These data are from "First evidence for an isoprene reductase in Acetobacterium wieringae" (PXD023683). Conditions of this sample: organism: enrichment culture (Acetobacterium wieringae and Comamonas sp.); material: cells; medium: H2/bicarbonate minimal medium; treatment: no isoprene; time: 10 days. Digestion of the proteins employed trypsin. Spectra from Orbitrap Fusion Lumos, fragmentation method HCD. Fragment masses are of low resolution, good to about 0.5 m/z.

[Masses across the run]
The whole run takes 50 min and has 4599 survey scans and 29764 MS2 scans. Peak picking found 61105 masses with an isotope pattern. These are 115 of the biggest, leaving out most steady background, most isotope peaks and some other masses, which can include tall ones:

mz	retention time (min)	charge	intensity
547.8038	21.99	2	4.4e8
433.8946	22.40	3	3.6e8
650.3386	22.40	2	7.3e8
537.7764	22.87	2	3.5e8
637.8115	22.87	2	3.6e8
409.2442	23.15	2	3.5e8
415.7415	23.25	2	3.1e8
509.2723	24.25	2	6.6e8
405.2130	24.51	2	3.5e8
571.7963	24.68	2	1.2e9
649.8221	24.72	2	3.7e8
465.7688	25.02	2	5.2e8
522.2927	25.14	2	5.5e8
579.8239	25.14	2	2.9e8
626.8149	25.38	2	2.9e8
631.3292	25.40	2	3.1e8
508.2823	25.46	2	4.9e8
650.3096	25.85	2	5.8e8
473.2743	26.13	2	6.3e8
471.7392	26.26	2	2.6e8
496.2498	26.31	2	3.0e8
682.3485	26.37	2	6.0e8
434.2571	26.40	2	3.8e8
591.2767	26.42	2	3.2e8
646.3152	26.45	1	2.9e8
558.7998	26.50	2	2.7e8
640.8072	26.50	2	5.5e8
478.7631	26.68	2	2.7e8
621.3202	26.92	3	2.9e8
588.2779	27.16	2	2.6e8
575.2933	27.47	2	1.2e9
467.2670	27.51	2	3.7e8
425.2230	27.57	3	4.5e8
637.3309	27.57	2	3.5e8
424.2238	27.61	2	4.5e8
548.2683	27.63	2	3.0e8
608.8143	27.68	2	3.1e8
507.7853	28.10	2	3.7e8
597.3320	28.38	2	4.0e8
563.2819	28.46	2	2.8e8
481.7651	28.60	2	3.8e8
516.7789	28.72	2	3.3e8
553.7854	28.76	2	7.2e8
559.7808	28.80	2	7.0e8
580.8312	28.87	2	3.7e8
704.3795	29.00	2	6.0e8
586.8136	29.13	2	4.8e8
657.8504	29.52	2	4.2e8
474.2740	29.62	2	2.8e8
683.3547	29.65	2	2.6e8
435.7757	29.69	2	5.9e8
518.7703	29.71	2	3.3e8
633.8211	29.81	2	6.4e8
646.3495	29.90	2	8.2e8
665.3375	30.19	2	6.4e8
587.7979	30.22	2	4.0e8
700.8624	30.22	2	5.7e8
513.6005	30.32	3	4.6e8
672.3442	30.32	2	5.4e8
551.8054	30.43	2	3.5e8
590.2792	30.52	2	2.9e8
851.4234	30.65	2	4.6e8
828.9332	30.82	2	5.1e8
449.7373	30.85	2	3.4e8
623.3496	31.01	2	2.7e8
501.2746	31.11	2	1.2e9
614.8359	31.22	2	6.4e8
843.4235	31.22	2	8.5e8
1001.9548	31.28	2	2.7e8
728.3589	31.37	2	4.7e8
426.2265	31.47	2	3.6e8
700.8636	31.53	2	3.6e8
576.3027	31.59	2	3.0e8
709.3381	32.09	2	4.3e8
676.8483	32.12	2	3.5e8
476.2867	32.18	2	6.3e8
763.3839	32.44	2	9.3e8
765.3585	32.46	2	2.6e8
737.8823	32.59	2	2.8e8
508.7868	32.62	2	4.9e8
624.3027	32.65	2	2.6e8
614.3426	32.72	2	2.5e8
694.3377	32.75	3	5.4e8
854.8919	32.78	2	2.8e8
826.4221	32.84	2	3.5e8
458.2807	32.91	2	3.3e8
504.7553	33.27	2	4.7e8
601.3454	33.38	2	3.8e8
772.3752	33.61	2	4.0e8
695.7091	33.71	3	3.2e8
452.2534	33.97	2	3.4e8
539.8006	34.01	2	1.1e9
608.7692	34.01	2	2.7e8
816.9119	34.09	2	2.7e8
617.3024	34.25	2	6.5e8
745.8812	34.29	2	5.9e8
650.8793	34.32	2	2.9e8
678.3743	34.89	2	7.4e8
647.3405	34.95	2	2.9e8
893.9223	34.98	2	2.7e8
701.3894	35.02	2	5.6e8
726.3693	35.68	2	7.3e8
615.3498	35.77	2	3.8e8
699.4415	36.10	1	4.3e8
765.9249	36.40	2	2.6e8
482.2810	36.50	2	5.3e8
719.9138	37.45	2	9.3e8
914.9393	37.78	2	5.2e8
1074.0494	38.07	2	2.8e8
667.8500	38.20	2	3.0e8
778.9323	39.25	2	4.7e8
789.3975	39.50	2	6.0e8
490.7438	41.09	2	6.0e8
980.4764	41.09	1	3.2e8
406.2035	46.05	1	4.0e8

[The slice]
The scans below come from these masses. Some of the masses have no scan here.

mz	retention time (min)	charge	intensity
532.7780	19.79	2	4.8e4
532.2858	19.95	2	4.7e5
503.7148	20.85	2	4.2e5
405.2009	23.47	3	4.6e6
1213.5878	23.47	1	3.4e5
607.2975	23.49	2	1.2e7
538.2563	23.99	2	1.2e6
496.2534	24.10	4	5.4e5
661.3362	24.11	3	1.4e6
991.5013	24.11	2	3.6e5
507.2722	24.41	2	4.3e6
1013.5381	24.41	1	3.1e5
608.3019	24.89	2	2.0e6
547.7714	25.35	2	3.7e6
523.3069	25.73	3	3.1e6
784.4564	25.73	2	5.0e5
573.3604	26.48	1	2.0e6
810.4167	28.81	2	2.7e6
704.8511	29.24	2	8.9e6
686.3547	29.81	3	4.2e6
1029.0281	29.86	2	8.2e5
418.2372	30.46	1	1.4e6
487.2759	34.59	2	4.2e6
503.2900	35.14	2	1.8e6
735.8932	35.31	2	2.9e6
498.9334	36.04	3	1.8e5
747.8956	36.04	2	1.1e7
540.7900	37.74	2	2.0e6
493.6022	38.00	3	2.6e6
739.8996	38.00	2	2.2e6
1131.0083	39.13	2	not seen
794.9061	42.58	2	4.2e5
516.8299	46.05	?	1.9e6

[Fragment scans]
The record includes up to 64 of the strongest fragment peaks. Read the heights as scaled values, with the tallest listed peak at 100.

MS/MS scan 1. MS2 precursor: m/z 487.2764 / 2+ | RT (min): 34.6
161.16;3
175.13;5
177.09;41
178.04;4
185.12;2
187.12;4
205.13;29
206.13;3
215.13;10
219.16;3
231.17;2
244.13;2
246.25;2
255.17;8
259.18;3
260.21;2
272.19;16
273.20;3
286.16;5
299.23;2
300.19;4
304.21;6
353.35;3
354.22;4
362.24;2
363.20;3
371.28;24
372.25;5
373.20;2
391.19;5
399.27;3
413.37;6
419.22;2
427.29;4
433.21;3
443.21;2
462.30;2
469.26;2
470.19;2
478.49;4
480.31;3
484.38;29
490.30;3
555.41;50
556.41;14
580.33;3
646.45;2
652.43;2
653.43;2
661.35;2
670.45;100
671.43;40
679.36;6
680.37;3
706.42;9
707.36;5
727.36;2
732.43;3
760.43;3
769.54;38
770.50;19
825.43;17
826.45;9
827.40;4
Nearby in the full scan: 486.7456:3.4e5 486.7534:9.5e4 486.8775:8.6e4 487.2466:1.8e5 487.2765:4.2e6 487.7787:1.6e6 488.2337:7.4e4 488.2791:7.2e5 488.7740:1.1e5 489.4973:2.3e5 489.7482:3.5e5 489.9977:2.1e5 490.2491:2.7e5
Candidate: GFVDAIVPR (99%)
Assignments:
- y1, 175.13
- y2, 272.19
- y3, 371.28
- y4, 484.38
- y5, 555.41
- y6, 670.45
- y7, 769.54
- b2, 205.13
- b3, 304.21
- b4, 419.22
- b5, 490.30
- y2-NH3, 255.17
- y3-H2O, 353.35
- y3-NH3, 354.22
- y6-H2O, 652.43
- b2-H2O, 187.12
- b3-H2O, 286.16
- a2, 177.09
- a4, 391.19
- y3 13C, 372.25
- y5 13C, 556.41
- y6 13C, 671.43
- y7 13C, 770.50

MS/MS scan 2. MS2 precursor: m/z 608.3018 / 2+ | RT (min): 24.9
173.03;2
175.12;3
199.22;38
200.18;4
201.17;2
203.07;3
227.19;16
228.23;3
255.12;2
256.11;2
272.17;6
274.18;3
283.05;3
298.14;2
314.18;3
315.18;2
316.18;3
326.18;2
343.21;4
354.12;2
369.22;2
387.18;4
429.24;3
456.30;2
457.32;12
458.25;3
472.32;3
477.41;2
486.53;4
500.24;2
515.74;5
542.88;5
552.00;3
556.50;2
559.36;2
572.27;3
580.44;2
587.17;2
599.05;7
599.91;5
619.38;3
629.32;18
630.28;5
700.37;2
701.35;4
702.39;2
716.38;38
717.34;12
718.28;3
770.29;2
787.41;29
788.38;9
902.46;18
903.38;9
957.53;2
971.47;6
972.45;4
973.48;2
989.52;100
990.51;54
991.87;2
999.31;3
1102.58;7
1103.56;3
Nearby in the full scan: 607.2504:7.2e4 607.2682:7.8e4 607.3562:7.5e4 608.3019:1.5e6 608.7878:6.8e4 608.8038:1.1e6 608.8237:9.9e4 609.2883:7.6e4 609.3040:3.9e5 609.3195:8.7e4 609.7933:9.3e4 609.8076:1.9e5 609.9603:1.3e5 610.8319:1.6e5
Candidate: LLSDASGDNAPR (99%)
Assignments:
- y1, 175.12
- y2, 272.17
- y3, 343.21
- y4, 457.32
- y5, 572.27
- y6, 629.32
- y7, 716.38
- y8, 787.41
- y9, 902.46
- y10, 989.52
- y11, 1102.58
- b2, 227.19
- b3, 314.18
- b4, 429.24
- b5, 500.24
- y2-NH3, 255.12
- y3-NH3, 326.18
- y10-H2O, 971.47
- a2, 199.22
- a5, 472.32
- a6, 559.36
- y4 13C, 458.25
- y6 13C, 630.28
- y7 13C, 717.34
- y8 13C, 788.38
- y9 13C, 903.38
- y10 13C, 990.51
- y11 13C, 1103.56

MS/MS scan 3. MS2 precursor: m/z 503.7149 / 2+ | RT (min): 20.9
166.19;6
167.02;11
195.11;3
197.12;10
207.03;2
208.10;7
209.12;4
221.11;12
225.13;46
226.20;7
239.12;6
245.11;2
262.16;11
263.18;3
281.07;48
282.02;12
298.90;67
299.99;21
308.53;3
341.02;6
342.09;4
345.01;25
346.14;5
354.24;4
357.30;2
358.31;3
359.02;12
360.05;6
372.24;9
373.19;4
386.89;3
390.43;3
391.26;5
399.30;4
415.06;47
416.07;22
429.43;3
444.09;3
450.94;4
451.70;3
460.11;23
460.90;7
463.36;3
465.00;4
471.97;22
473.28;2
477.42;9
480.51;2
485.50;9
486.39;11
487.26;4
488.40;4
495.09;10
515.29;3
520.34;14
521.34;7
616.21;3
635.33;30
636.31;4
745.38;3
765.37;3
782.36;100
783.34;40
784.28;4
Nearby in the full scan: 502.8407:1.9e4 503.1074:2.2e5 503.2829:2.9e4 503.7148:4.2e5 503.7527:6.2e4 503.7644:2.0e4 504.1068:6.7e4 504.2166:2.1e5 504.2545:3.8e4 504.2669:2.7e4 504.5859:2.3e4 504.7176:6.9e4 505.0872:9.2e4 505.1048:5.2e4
Candidate: SHFDEESR (99%)
Assignments:
- y2, 262.16
- y3, 391.26
- y4, 520.34
- y5, 635.33
- y6, 782.36
- b2, 225.13
- b3, 372.24
- b4, 487.26
- b5, 616.21
- b6, 745.38
- y6-NH3, 765.37
- b2-H2O, 207.03
- b3-H2O, 354.24
- a2, 197.12
- p-H2O(2+), 495.09
- y4 13C, 521.34
- y5 13C, 636.31
- y6 13C, 783.34

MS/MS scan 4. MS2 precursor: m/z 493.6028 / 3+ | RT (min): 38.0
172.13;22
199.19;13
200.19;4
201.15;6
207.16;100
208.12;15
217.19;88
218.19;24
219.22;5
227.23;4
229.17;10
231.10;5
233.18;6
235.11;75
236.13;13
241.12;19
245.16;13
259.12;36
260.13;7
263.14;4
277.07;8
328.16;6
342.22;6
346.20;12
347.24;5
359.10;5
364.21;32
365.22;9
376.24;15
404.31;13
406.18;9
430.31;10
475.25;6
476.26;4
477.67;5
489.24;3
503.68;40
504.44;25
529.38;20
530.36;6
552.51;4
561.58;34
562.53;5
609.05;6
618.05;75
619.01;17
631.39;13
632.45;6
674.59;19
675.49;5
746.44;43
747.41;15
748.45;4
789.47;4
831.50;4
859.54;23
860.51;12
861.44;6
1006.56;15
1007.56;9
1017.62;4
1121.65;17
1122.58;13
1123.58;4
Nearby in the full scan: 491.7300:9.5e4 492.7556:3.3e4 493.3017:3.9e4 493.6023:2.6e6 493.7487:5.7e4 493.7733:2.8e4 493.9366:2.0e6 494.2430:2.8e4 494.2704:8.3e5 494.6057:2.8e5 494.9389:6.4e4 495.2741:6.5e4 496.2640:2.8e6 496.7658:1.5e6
Candidate: MILDFIDKVGEAK (99%)
Assignments:
- y2, 218.19
- y4, 404.31
- y7, 746.44
- y8, 859.54
- y8(2+), 430.31
- y9, 1006.56
- y9(2+), 503.68
- y10, 1121.65
- y10(2+), 561.58
- y11(2+), 618.05
- y12(2+), 674.59
- b2, 245.16
- y2-NH3, 201.15
- y10-H2O(2+), 552.51
- y11-H2O(2+), 609.05
- b2-H2O, 227.23
- b9-H2O(2+), 529.38
- a2, 217.19
- y6 or b11(2+), 631.39
- y7 13C, 747.41
- y8 13C, 860.51
- y9 13C, 1007.56
- y10 13C, 1122.58

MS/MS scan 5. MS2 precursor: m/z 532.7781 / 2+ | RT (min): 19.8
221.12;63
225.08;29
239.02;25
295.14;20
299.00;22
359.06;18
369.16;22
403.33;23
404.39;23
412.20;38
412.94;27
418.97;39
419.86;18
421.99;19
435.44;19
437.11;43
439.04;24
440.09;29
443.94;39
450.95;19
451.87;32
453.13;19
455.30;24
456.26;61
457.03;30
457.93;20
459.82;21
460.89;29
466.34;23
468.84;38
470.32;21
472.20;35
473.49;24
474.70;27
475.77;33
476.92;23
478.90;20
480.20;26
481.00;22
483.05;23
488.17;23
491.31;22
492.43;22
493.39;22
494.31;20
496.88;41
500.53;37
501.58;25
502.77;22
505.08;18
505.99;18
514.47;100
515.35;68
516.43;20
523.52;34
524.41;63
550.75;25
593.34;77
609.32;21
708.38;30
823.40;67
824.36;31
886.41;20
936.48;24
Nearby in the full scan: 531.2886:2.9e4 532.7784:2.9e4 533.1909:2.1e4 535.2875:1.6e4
Candidate: KIN(deam)DHPPSR (99%)
Assignments:
- y4, 456.26
- y5, 593.34
- y6, 708.38
- y7, 823.40
- y7(2+), 412.20
- y8, 936.48
- y8(2+), 468.84
- b4, 472.20
- b5, 609.32
- b4-NH3, 455.30
- p-H2O(2+), 523.52
- y7 13C, 824.36

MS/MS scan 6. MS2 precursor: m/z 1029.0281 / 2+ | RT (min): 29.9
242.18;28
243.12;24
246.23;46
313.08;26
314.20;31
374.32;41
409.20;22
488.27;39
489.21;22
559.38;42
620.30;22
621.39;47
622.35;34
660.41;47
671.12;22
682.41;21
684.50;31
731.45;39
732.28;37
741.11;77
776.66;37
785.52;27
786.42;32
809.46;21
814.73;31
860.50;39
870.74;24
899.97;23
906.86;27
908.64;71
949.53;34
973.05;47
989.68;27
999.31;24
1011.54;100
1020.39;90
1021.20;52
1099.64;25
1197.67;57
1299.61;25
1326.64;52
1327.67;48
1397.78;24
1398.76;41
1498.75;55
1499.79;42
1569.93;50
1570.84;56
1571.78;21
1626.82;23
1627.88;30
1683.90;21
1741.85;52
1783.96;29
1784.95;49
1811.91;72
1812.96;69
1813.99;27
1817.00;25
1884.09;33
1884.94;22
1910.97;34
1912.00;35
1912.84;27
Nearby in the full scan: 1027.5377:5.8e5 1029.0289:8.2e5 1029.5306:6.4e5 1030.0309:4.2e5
Candidate: LQAELEEREVEATAGGGAVK (99%)
Assignments:
- y2, 246.23
- y4, 374.32
- y6, 488.27
- y7, 559.38
- y8, 660.41
- y9, 731.45
- y10, 860.50
- y18(2+), 908.64
- b2, 242.18
- b3, 313.08
- b6, 684.50
- b10, 1197.67
- b11, 1326.64
- b12, 1397.78
- b13, 1498.75
- b14, 1569.93
- b15, 1626.82
- b16, 1683.90
- b18, 1811.91
- b19, 1910.97
- a18, 1783.96
- a7 or b14(2+), 785.52
- p-H2O(2+), 1020.39
- b11 13C, 1327.67
- b13 13C, 1499.79
- b14 13C, 1570.84
- b18 13C, 1812.96
- b19 13C, 1912.00

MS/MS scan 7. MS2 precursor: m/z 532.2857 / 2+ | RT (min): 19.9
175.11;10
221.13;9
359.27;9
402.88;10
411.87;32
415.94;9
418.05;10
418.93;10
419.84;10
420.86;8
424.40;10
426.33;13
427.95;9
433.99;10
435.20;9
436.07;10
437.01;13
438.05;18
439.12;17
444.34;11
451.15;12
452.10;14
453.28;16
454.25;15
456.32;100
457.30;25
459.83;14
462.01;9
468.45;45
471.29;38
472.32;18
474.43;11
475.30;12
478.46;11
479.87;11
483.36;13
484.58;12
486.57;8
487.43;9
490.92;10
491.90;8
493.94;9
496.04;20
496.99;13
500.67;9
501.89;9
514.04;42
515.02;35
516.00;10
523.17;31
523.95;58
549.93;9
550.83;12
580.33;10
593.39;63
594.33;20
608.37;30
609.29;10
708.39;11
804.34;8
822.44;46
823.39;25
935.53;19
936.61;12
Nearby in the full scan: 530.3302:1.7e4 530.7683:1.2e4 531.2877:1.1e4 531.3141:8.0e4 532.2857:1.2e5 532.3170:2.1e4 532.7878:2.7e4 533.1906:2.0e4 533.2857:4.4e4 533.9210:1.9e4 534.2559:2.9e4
Compared with scan 5, the neutral mass is about 0.98 Da lighter. Shared peaks include scan 5's y4, y5, y6, y7(2+) and y8(2+).
Candidate: KINDHPPSR (99%)
Assignments:
- y1, 175.11
- y3, 359.27
- y4, 456.32
- y5, 593.39
- y6, 708.39
- y7, 822.44
- y7(2+), 411.87
- y8, 935.53
- y8(2+), 468.45
- b4, 471.29
- b5, 608.37
- b4-H2O, 453.28
- p-H2O(2+), 523.17
- y4 13C, 457.30
- y5 13C, 594.33
- b5 13C, 609.29
- y7 13C, 823.39
- y8 13C, 936.61

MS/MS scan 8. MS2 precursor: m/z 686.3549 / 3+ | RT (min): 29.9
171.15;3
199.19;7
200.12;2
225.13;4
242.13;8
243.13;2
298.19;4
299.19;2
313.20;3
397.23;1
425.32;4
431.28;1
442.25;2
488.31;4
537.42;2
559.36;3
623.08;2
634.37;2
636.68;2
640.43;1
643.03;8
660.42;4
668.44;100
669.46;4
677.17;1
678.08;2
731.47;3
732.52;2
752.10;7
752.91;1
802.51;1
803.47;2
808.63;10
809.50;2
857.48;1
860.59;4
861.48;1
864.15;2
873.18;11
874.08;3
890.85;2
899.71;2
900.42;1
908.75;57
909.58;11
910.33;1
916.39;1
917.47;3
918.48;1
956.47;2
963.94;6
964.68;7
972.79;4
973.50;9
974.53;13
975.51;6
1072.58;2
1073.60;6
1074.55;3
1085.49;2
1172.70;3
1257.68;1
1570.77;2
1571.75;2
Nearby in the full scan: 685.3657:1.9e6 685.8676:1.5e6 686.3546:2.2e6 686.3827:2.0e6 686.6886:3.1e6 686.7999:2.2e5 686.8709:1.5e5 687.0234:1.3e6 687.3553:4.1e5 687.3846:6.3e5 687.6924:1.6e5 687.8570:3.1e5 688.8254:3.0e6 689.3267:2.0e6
Same neutral mass as scan 6, in a different charge state and at about the same time. Recurring here: scan 6's b2, b3, y6, y7, y8, y9, y10 and y18(2+).
Candidate: LQAELEEREVEATAGGGAVK (99%)
Assignments:
- y6, 488.31
- y7, 559.36
- y8, 660.42
- y9, 731.47
- y10, 860.59
- y15(2+), 752.10
- y16(2+), 808.63
- y17(2+), 873.18
- y18(2+), 908.75
- y19(2+), 972.79
- b2, 242.13
- b3, 313.20
- b4, 442.25
- y18-H2O(2+), 899.71
- b2-NH3, 225.13
- b4-NH3, 425.32
- y9 13C, 732.52
- y10 13C, 861.48

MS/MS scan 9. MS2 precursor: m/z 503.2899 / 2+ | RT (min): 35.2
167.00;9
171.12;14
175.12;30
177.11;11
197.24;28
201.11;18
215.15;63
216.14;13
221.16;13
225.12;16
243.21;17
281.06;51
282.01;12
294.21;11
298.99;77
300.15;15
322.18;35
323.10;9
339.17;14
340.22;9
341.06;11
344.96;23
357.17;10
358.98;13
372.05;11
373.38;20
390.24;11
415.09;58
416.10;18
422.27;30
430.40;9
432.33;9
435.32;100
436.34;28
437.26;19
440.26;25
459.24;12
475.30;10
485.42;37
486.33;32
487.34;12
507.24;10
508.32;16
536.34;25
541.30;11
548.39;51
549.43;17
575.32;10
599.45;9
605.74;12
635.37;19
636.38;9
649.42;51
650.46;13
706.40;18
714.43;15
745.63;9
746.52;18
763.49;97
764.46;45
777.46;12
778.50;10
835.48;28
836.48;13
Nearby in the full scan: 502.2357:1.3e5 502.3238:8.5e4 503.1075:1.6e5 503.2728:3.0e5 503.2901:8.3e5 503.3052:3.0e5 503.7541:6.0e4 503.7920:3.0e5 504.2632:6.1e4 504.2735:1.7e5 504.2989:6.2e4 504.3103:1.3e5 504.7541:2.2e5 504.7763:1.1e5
Candidate: ELNTIIFR (99%)
Assignments:
- y1, 175.12
- y2, 322.18
- y3, 435.32
- y4, 548.39
- y5, 649.42
- y6, 763.49
- b2, 243.21
- b3, 357.17
- b2-H2O, 225.12
- b3-H2O, 339.17
- b4-H2O, 440.26
- a2, 215.15
- y3 13C, 436.34
- y4 13C, 549.43
- y5 13C, 650.46
- y6 13C, 764.46

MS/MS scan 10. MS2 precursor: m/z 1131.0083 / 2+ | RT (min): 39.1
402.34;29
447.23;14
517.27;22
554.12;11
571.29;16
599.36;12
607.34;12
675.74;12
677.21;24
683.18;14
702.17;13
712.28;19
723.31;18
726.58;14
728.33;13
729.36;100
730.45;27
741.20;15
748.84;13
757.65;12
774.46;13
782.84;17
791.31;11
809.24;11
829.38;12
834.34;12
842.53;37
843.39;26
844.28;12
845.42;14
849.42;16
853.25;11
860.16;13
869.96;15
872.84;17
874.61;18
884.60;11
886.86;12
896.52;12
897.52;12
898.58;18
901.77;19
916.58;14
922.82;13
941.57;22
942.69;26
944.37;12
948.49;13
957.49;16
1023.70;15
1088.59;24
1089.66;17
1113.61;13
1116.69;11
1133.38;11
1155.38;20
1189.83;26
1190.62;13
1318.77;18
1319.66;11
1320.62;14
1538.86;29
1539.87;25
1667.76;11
Candidate: FMADEEGYETFVIPDDIGGR (99%)
Assignments:
- y4, 402.34
- y5, 517.27
- y7, 729.36
- y8, 842.53
- y9, 941.57
- y10, 1088.59
- y11, 1189.83
- y12, 1318.77
- y14, 1538.86
- y15, 1667.76
- b6, 723.31
- b11, 1320.62
- b4-H2O, 447.23
- y7 13C, 730.45
- y10 13C, 1089.66
- y12 13C, 1319.66
- y14 13C, 1539.87

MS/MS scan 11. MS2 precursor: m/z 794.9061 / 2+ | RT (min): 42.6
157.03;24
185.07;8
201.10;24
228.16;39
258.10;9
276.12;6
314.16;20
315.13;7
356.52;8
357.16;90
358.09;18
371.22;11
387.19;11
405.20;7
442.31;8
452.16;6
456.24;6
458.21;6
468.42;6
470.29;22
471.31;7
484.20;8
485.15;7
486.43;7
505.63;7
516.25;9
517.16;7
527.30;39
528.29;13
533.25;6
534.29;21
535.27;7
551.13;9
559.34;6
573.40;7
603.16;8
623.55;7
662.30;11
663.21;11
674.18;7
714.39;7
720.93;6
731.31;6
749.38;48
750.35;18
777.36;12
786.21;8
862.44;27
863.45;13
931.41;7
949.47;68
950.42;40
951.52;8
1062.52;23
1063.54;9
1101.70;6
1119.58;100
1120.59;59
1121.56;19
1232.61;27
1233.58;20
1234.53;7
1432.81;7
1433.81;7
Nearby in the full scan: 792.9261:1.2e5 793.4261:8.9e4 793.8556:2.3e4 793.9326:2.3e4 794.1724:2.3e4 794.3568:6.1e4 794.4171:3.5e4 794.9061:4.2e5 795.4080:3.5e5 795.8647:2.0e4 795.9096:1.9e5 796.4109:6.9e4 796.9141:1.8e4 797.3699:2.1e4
Candidate: (carb)-LAEIGLSLSQEEEK (90%)
Assignments:
- y2, 276.12
- y3, 405.20
- y4, 534.29
- y5, 662.30
- y6, 749.38
- y7, 862.44
- y8, 949.47
- y9, 1062.52
- y10, 1119.58
- y11, 1232.61
- y13, 1432.81
- b1, 157.03
- b2, 228.16
- b3, 357.16
- b4, 470.29
- b5, 527.30
- y2-H2O, 258.10
- y3-H2O, 387.19
- y4-H2O, 516.25
- y6-H2O, 731.31
- y8-H2O, 931.41
- y10-H2O, 1101.70
- b4-H2O, 452.16
- a4, 442.31
- p-H2O(2+), 786.21
- b3 13C, 358.09
- b4 13C, 471.31
- b5 13C, 528.29
- y4 13C, 535.27
- y6 13C, 750.35
- y7 13C, 863.45
- y8 13C, 950.42
- y9 13C, 1063.54
- y10 13C, 1120.59
- y11 13C, 1233.58
- y13 13C, 1433.81

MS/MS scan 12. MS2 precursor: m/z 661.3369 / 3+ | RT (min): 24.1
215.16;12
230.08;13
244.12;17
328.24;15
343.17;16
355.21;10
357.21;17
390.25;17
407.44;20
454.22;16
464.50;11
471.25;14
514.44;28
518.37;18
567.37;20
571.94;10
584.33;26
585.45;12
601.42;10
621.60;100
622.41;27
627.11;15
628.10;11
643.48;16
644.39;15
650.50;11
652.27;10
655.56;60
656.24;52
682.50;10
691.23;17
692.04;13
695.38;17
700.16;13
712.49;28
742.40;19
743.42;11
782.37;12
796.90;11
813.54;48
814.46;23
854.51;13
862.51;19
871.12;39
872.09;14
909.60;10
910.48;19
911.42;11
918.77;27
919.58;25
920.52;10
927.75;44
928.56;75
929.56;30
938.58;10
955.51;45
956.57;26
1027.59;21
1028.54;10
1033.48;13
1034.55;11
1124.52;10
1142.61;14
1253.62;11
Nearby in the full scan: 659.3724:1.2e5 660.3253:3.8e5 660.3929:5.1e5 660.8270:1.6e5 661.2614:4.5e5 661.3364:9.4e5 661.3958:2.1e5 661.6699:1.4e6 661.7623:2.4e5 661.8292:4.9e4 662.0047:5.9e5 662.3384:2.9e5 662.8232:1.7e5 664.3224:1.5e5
Candidate: KLDNLQQDVDASHKNEK (99%)
Assignments:
- y3, 390.25
- y4, 518.37
- y5(2+), 328.24
- y6, 742.40
- y7(2+), 407.44
- y8, 928.56
- y9, 1027.59
- y9(2+), 514.44
- y10, 1142.61
- y10(2+), 571.94
- y12(2+), 700.16
- y15(2+), 871.12
- y16(2+), 927.75
- b3, 357.21
- b4, 471.25
- b5, 584.33
- b6, 712.49
- b8, 955.51
- b14(2+), 796.90
- y11-NH3, 1253.62
- b5-NH3, 567.37
- b16-H2O(2+), 909.60
- y7 or y14(2+), 813.54
- b16(2+) or y16-H2O(2+), 918.77
- y6 13C, 743.42
- y8 13C, 929.56
- b8 13C, 956.57
- y9 13C, 1028.54

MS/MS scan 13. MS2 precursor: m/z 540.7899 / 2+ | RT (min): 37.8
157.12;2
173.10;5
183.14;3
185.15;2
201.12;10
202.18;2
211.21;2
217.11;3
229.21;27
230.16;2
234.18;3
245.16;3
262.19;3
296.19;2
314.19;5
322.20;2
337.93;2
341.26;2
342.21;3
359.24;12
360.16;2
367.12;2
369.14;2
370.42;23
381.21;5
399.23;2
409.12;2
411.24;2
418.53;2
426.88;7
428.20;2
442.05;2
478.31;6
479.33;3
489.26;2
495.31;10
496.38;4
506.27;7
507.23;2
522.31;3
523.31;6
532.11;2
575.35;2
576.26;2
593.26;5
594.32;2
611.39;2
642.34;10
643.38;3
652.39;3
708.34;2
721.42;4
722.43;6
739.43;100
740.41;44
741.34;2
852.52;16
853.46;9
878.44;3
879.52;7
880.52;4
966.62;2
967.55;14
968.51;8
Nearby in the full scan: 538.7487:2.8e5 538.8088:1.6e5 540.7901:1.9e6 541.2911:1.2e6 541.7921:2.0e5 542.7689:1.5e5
Candidate: IDIPFNFSK (99%)
Assignments:
- y2, 234.18
- y3, 381.21
- y4, 495.31
- y5, 642.34
- y6, 739.43
- y6(2+), 370.42
- y7, 852.52
- y7(2+), 426.88
- y8, 967.55
- b2, 229.21
- b3, 342.21
- y2-NH3, 217.11
- y4-NH3, 478.31
- y6-H2O, 721.42
- y6-NH3, 722.43
- b2-H2O, 211.21
- a2, 201.12
- a3, 314.19
- y4 13C, 496.38
- y5 13C, 643.38
- y6 13C, 740.41
- y7 13C, 853.46
- y8 13C, 968.51

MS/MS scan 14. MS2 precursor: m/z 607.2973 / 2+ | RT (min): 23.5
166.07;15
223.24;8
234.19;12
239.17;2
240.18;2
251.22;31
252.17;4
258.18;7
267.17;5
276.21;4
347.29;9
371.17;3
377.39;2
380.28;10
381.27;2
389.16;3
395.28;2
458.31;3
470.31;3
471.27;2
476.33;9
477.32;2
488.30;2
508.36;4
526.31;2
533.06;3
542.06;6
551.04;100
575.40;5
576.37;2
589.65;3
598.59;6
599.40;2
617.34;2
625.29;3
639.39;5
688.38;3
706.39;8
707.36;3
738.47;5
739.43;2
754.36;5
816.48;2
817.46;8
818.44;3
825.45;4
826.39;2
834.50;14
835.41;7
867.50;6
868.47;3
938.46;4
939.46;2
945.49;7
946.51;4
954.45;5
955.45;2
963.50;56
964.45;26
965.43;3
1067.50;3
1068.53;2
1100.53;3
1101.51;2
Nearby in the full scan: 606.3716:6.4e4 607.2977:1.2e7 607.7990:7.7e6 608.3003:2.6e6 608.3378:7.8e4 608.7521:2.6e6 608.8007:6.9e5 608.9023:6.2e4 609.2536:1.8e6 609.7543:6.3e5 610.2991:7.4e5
Candidate: IHEQMVEAEK (99%)
Assignments:
- y2, 276.21
- y3, 347.29
- y4, 476.33
- y5, 575.40
- y6, 706.39
- y7, 834.50
- y8, 963.50
- y9, 1100.53
- y9(2+), 551.04
- b2, 251.22
- b3, 380.28
- b4, 508.36
- b5, 639.39
- b6, 738.47
- b7, 867.50
- b8, 938.46
- b9, 1067.50
- y2-H2O, 258.18
- y4-H2O, 458.31
- y6-H2O, 688.38
- y7-H2O, 816.48
- y7-NH3, 817.46
- y8-H2O, 945.49
- b2-NH3, 234.19
- a2, 223.24
- b3 13C, 381.27
- y4 13C, 477.32
- y5 13C, 576.37
- y6 13C, 707.36
- b6 13C, 739.43
- y7-NH3 13C, 818.44
- y7 13C, 835.41
- b7 13C, 868.47
- b8 13C, 939.46
- y8 13C, 964.45
- b9 13C, 1068.53
- y9 13C, 1101.51

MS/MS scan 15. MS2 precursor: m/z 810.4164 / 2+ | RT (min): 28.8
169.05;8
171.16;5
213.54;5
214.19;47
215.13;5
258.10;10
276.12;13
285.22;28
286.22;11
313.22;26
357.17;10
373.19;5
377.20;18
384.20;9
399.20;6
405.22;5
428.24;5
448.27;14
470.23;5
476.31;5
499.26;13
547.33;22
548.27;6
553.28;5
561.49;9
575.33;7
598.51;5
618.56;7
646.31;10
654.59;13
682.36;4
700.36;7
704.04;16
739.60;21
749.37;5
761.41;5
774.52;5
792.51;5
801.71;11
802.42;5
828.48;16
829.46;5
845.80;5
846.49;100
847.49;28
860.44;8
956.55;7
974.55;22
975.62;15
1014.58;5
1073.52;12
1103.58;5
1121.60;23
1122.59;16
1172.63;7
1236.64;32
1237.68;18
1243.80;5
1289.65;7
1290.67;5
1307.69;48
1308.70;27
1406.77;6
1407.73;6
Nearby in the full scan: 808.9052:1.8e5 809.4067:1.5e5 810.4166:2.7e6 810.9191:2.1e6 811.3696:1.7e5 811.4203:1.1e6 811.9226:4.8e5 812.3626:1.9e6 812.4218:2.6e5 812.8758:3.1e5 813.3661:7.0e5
Candidate: AAAVADFKPSDVATEK (99%)
Assignments:
- y2, 276.12
- y3, 377.20
- y4, 448.27
- y5, 547.33
- y7, 749.37
- y8, 846.49
- y9, 974.55
- y10, 1121.60
- y10(2+), 561.49
- y11, 1236.64
- y12, 1307.69
- y12(2+), 654.59
- y13, 1406.77
- y13(2+), 704.04
- y14(2+), 739.60
- b3, 214.19
- b4, 313.22
- b5, 384.20
- b6, 499.26
- b7, 646.31
- b8, 774.52
- b11, 1073.52
- b12, 1172.63
- b13, 1243.80
- y2-H2O, 258.10
- y8-H2O, 828.48
- y9-H2O, 956.55
- y10-H2O, 1103.58
- y12-H2O, 1289.65
- a4, 285.22
- p-H2O(2+), 801.71
- y5 13C, 548.27
- y8 13C, 847.49
- y9 13C, 975.62
- y10 13C, 1122.59
- y11 13C, 1237.68
- y12 13C, 1308.70
- y13 13C, 1407.73

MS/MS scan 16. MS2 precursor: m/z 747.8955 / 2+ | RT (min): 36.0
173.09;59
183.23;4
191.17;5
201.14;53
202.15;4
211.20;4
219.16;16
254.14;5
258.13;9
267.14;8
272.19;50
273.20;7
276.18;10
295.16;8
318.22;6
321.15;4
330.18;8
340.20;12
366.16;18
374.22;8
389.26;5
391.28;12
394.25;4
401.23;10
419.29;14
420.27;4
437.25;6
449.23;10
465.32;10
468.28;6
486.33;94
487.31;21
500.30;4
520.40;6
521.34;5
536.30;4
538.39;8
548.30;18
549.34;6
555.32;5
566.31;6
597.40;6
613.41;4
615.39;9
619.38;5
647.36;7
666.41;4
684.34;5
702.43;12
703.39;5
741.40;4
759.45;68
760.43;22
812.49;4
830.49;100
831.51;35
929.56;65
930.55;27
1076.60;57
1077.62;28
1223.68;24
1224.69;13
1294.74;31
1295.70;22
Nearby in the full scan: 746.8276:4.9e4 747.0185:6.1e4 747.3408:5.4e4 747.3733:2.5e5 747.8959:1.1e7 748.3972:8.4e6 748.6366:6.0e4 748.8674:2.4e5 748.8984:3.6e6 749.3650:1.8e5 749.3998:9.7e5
Candidate: TVAFFVAGSEPIEK (99%)
Assignments:
- y2, 276.18
- y3, 389.26
- y4, 486.33
- y5, 615.39
- y6, 702.43
- y7, 759.45
- y8, 830.49
- y9, 929.56
- y9(2+), 465.32
- y10, 1076.60
- y11, 1223.68
- y12, 1294.74
- b2, 201.14
- b3, 272.19
- b4, 419.29
- b5, 566.31
- y2-H2O, 258.13
- y4-H2O, 468.28
- y5-H2O, 597.40
- y6-H2O, 684.34
- y7-H2O, 741.40
- y8-H2O, 812.49
- b2-H2O, 183.23
- b3-H2O, 254.14
- b4-H2O, 401.23
- b5-H2O, 548.30
- b6-H2O, 647.36
- a2, 173.09
- a4, 391.28
- a5, 538.39
- b4 13C, 420.27
- y4 13C, 487.31
- y6 13C, 703.39
- y7 13C, 760.43
- y8 13C, 831.51
- y9 13C, 930.55
- y10 13C, 1077.62
- y11 13C, 1224.69
- y12 13C, 1295.70

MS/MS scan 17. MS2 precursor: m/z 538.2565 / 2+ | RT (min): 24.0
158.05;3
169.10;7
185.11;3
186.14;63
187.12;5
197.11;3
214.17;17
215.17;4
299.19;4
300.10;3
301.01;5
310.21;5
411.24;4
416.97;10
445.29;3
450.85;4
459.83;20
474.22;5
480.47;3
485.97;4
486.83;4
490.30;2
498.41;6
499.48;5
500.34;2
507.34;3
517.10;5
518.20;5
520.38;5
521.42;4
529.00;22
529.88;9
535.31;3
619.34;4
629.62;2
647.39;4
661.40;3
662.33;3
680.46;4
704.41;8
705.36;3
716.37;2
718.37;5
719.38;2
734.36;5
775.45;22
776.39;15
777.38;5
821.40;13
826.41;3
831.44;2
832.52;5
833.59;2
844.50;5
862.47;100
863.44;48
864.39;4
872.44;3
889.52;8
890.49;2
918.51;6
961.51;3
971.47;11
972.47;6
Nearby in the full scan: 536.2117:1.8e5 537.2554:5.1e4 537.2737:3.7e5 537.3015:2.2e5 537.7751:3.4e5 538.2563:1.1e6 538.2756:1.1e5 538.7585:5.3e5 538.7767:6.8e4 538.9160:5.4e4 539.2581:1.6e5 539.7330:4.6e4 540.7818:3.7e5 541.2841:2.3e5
Candidate: NVSGGYSTYK (99%)
Assignments:
- y2, 310.21
- y3, 411.24
- y4, 498.41
- y5, 661.40
- y6, 718.37
- y7, 775.45
- y8, 862.47
- y9, 961.51
- b2, 214.17
- y8-H2O, 844.50
- b2-NH3, 197.11
- b7-H2O, 647.39
- a2, 186.14
- p-H2O(2+), 529.00
- y6 13C, 719.38
- y8 13C, 863.44

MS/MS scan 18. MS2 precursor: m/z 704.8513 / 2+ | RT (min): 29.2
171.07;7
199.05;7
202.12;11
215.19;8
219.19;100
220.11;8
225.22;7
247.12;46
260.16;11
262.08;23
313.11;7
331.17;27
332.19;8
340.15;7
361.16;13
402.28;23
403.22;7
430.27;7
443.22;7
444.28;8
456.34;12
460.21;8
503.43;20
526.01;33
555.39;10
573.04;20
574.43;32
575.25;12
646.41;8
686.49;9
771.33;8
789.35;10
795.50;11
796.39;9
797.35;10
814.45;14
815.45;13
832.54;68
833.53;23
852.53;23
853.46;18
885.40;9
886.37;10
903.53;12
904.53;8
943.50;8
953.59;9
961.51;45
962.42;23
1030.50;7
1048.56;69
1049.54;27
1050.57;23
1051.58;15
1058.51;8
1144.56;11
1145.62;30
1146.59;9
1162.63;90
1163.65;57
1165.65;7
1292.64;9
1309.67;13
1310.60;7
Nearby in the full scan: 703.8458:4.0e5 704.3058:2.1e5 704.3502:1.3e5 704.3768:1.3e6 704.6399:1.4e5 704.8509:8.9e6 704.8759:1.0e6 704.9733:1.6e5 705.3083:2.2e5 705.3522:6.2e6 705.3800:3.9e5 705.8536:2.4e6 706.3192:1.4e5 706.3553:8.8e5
Candidate: VFNSEEEATAAIK (99%)
Assignments:
- y2, 260.16
- y3, 331.17
- y4, 402.28
- y5, 503.43
- y6, 574.43
- y8, 832.54
- y9, 961.51
- y10, 1048.56
- y11, 1162.63
- y12, 1309.67
- b2, 247.12
- b3, 361.16
- y8-H2O, 814.45
- y9-H2O, 943.50
- y10-H2O, 1030.50
- y11-H2O, 1144.56
- y11-NH3, 1145.62
- y12-NH3, 1292.64
- b4-H2O, 430.27
- a2, 219.19
- y4 13C, 403.22
- y6 13C, 575.25
- y8 13C, 833.53
- y9 13C, 962.42
- y10 13C, 1049.54
- y11-NH3 13C, 1146.59
- y11 13C, 1163.65
- y12 13C, 1310.60

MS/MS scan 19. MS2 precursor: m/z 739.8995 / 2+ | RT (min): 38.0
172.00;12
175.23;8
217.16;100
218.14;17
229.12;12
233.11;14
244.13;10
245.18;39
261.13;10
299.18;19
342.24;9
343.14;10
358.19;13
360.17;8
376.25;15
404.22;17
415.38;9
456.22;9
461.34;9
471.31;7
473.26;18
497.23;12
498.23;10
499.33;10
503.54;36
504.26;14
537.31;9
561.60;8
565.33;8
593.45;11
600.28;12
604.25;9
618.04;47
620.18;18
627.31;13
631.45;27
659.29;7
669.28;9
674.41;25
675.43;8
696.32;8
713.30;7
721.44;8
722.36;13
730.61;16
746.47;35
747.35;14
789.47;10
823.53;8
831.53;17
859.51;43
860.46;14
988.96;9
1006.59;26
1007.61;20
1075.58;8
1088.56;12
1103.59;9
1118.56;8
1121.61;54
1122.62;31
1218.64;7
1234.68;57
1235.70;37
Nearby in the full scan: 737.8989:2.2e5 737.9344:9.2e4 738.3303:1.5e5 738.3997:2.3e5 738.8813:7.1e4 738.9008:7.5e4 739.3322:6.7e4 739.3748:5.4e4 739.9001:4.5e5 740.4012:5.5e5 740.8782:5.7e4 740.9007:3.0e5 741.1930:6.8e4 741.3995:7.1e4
Same neutral mass as scan 4, at another charge and at about the same time. The peaks in common include that scan's y4, y7, y8, y9, y10, y10(2+), y11(2+) and y12(2+).
Candidate: MILDFIDKVGEAK (99%)
Assignments:
- y2, 218.14
- y4, 404.22
- y6, 631.45
- y7, 746.47
- y8, 859.51
- y9, 1006.59
- y10, 1121.61
- y10(2+), 561.60
- y11, 1234.68
- y11(2+), 618.04
- y12(2+), 674.41
- b2, 245.18
- b3, 358.19
- b4, 473.26
- b9, 1075.58
- y10-H2O, 1103.59
- a2, 217.16
- y9(2+) or y5, 503.54
- y7 13C, 747.35
- y8 13C, 860.46
- y9 13C, 1007.61
- y10 13C, 1122.62
- y11 13C, 1235.70

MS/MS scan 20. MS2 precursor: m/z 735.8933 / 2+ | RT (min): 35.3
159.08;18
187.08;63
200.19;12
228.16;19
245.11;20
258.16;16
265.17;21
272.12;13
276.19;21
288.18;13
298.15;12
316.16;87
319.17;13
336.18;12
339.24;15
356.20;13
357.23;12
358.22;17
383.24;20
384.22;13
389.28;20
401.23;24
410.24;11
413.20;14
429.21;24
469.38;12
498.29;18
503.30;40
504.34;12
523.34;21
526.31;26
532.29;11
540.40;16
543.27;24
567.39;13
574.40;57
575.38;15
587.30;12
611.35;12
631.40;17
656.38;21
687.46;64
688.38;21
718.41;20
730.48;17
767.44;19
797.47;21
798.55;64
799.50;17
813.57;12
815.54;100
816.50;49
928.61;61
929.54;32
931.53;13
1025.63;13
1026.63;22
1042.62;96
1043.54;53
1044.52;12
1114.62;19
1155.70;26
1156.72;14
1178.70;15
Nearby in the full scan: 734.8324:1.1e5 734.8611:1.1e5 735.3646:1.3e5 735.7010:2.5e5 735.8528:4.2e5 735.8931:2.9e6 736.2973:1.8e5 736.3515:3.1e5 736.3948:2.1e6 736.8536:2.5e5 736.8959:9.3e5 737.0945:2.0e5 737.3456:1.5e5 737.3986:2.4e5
Candidate: ADELNIQLANIEK (99%)
Assignments:
- y2, 276.19
- y3, 389.28
- y4, 503.30
- y5, 574.40
- y6, 687.46
- y7, 815.54
- y8, 928.61
- y9, 1042.62
- y10, 1155.70
- b2, 187.08
- b3, 316.16
- b4, 429.21
- b5, 543.27
- b6, 656.38
- y2-H2O, 258.16
- y7-H2O, 797.47
- y9-NH3, 1025.63
- b3-H2O, 298.15
- b5-NH3, 526.31
- b7-NH3, 767.44
- b11-NH3, 1178.70
- a2, 159.08
- a3, 288.18
- a4, 401.23
- y4 13C, 504.34
- y5 13C, 575.38
- y6 13C, 688.38
- y7 13C, 816.50
- y8 13C, 929.54
- y9 13C, 1043.54
- y10 13C, 1156.72

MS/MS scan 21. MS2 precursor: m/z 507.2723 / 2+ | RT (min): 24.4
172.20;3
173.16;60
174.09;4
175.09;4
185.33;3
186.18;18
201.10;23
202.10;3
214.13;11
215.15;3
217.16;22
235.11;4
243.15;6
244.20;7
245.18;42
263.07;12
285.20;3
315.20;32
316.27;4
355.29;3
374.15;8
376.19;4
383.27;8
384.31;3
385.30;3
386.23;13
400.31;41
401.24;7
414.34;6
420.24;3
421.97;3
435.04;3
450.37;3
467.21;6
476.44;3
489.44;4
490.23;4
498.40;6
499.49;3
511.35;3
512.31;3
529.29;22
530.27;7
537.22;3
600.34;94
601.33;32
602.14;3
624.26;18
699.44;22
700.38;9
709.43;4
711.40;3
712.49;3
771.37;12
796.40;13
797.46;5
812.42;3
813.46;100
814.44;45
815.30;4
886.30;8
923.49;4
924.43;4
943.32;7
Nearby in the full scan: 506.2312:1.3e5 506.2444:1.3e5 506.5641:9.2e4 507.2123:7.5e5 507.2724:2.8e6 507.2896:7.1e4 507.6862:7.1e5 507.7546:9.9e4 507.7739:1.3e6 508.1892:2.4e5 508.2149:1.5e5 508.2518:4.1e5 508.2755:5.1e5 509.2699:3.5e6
Candidate: TVNVAEPAGR (99%)
Assignments:
- y4, 400.31
- y5, 529.29
- y6, 600.34
- y7, 699.44
- y8, 813.46
- b2, 201.10
- b3, 315.20
- b4, 414.34
- b7, 711.40
- y2-H2O, 214.13
- y3-H2O, 285.20
- y4-NH3, 383.27
- y5-H2O, 511.35
- y8-NH3, 796.40
- b5-H2O, 467.21
- a2, 173.16
- a4, 386.23
- y4-NH3 13C, 384.31
- y4 13C, 401.24
- y5 13C, 530.27
- y6 13C, 601.33
- y7 13C, 700.38
- y8-NH3 13C, 797.46
- y8 13C, 814.44

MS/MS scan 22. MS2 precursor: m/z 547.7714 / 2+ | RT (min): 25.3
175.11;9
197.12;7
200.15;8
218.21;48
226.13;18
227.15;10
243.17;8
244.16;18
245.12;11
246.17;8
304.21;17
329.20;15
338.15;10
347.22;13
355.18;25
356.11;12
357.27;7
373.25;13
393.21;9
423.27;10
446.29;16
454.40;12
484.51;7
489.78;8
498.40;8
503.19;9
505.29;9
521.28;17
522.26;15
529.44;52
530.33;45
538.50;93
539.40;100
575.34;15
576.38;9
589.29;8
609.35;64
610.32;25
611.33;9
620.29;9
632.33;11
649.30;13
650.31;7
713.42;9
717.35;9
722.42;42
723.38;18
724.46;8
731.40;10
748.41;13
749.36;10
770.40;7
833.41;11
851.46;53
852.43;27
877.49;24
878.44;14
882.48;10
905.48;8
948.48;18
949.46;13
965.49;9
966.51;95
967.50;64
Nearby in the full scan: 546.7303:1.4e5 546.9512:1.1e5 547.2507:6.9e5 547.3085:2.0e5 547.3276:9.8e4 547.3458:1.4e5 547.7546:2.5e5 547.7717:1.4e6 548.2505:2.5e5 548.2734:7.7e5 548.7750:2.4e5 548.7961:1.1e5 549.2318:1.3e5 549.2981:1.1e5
Candidate: KDEFEVEAK (99%)
Assignments:
- y2, 218.21
- y3, 347.22
- y4, 446.29
- y5, 575.34
- y6, 722.42
- y7, 851.46
- y8, 966.51
- b2, 244.16
- b3, 373.25
- b5, 649.30
- b6, 748.41
- b7, 877.49
- b8, 948.48
- y2-H2O, 200.15
- y3-H2O, 329.20
- y7-H2O, 833.41
- b2-H2O, 226.13
- b3-H2O, 355.18
- b5-NH3, 632.33
- b6-NH3, 731.40
- p-H2O(2+), 538.50
- b5 13C, 650.31
- y6 13C, 723.38
- y7 13C, 852.43
- b7 13C, 878.44
- y8 13C, 967.50

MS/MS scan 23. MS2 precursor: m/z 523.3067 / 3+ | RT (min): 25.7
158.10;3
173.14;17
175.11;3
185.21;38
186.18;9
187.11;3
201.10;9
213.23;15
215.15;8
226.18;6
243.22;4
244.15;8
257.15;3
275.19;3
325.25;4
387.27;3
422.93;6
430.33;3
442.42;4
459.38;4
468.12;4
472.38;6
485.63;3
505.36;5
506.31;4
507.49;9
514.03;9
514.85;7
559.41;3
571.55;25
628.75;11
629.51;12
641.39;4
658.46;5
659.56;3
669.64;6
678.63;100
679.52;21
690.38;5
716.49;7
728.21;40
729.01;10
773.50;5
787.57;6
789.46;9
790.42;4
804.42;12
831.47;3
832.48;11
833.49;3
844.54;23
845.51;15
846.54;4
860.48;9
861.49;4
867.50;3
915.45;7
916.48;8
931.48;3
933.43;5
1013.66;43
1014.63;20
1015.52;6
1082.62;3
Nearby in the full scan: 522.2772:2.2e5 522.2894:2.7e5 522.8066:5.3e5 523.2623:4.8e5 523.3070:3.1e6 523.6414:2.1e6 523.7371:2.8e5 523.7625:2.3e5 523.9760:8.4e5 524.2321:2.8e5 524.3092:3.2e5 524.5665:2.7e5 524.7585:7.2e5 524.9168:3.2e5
Candidate: IVVDKPEAGAEALKK (99%)
Assignments:
- y2, 275.19
- y4, 459.38
- y7, 716.49
- y8, 787.57
- y9, 916.48
- y10, 1013.66
- y10(2+), 507.49
- y11(2+), 571.55
- y12(2+), 628.75
- y13(2+), 678.63
- y14(2+), 728.21
- b2, 213.23
- y4-NH3, 442.42
- y6-H2O, 641.39
- a2, 185.21
- y10 13C, 1014.63

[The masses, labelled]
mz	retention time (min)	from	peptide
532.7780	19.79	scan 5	KIN(deam)DHPPSR
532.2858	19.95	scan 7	KINDHPPSR
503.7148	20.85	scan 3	SHFDEESR
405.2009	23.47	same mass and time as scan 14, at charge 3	IHEQMVEAEK
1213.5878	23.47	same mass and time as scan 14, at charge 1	IHEQMVEAEK
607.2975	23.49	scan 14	IHEQMVEAEK
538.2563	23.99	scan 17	NVSGGYSTYK
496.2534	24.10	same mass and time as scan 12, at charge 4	KLDNLQQDVDASHKNEK
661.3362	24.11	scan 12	KLDNLQQDVDASHKNEK
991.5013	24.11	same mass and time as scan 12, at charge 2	KLDNLQQDVDASHKNEK
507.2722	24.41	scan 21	TVNVAEPAGR
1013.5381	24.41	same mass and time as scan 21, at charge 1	TVNVAEPAGR
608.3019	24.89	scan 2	LLSDASGDNAPR
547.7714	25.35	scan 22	KDEFEVEAK
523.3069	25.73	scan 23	IVVDKPEAGAEALKK
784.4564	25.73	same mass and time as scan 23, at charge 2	IVVDKPEAGAEALKK
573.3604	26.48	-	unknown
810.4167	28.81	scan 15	AAAVADFKPSDVATEK
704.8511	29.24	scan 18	VFNSEEEATAAIK
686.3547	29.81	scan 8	LQAELEEREVEATAGGGAVK
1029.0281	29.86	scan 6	LQAELEEREVEATAGGGAVK
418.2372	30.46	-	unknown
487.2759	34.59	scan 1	GFVDAIVPR
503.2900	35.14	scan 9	ELNTIIFR
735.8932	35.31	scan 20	ADELNIQLANIEK
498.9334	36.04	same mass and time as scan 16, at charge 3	TVAFFVAGSEPIEK
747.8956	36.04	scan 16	TVAFFVAGSEPIEK
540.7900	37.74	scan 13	IDIPFNFSK
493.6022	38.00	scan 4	MILDFIDKVGEAK
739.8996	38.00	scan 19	MILDFIDKVGEAK
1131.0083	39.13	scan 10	FMADEEGYETFVIPDDIGGR
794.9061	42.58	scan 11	(carb)-LAEIGLSLSQEEEK
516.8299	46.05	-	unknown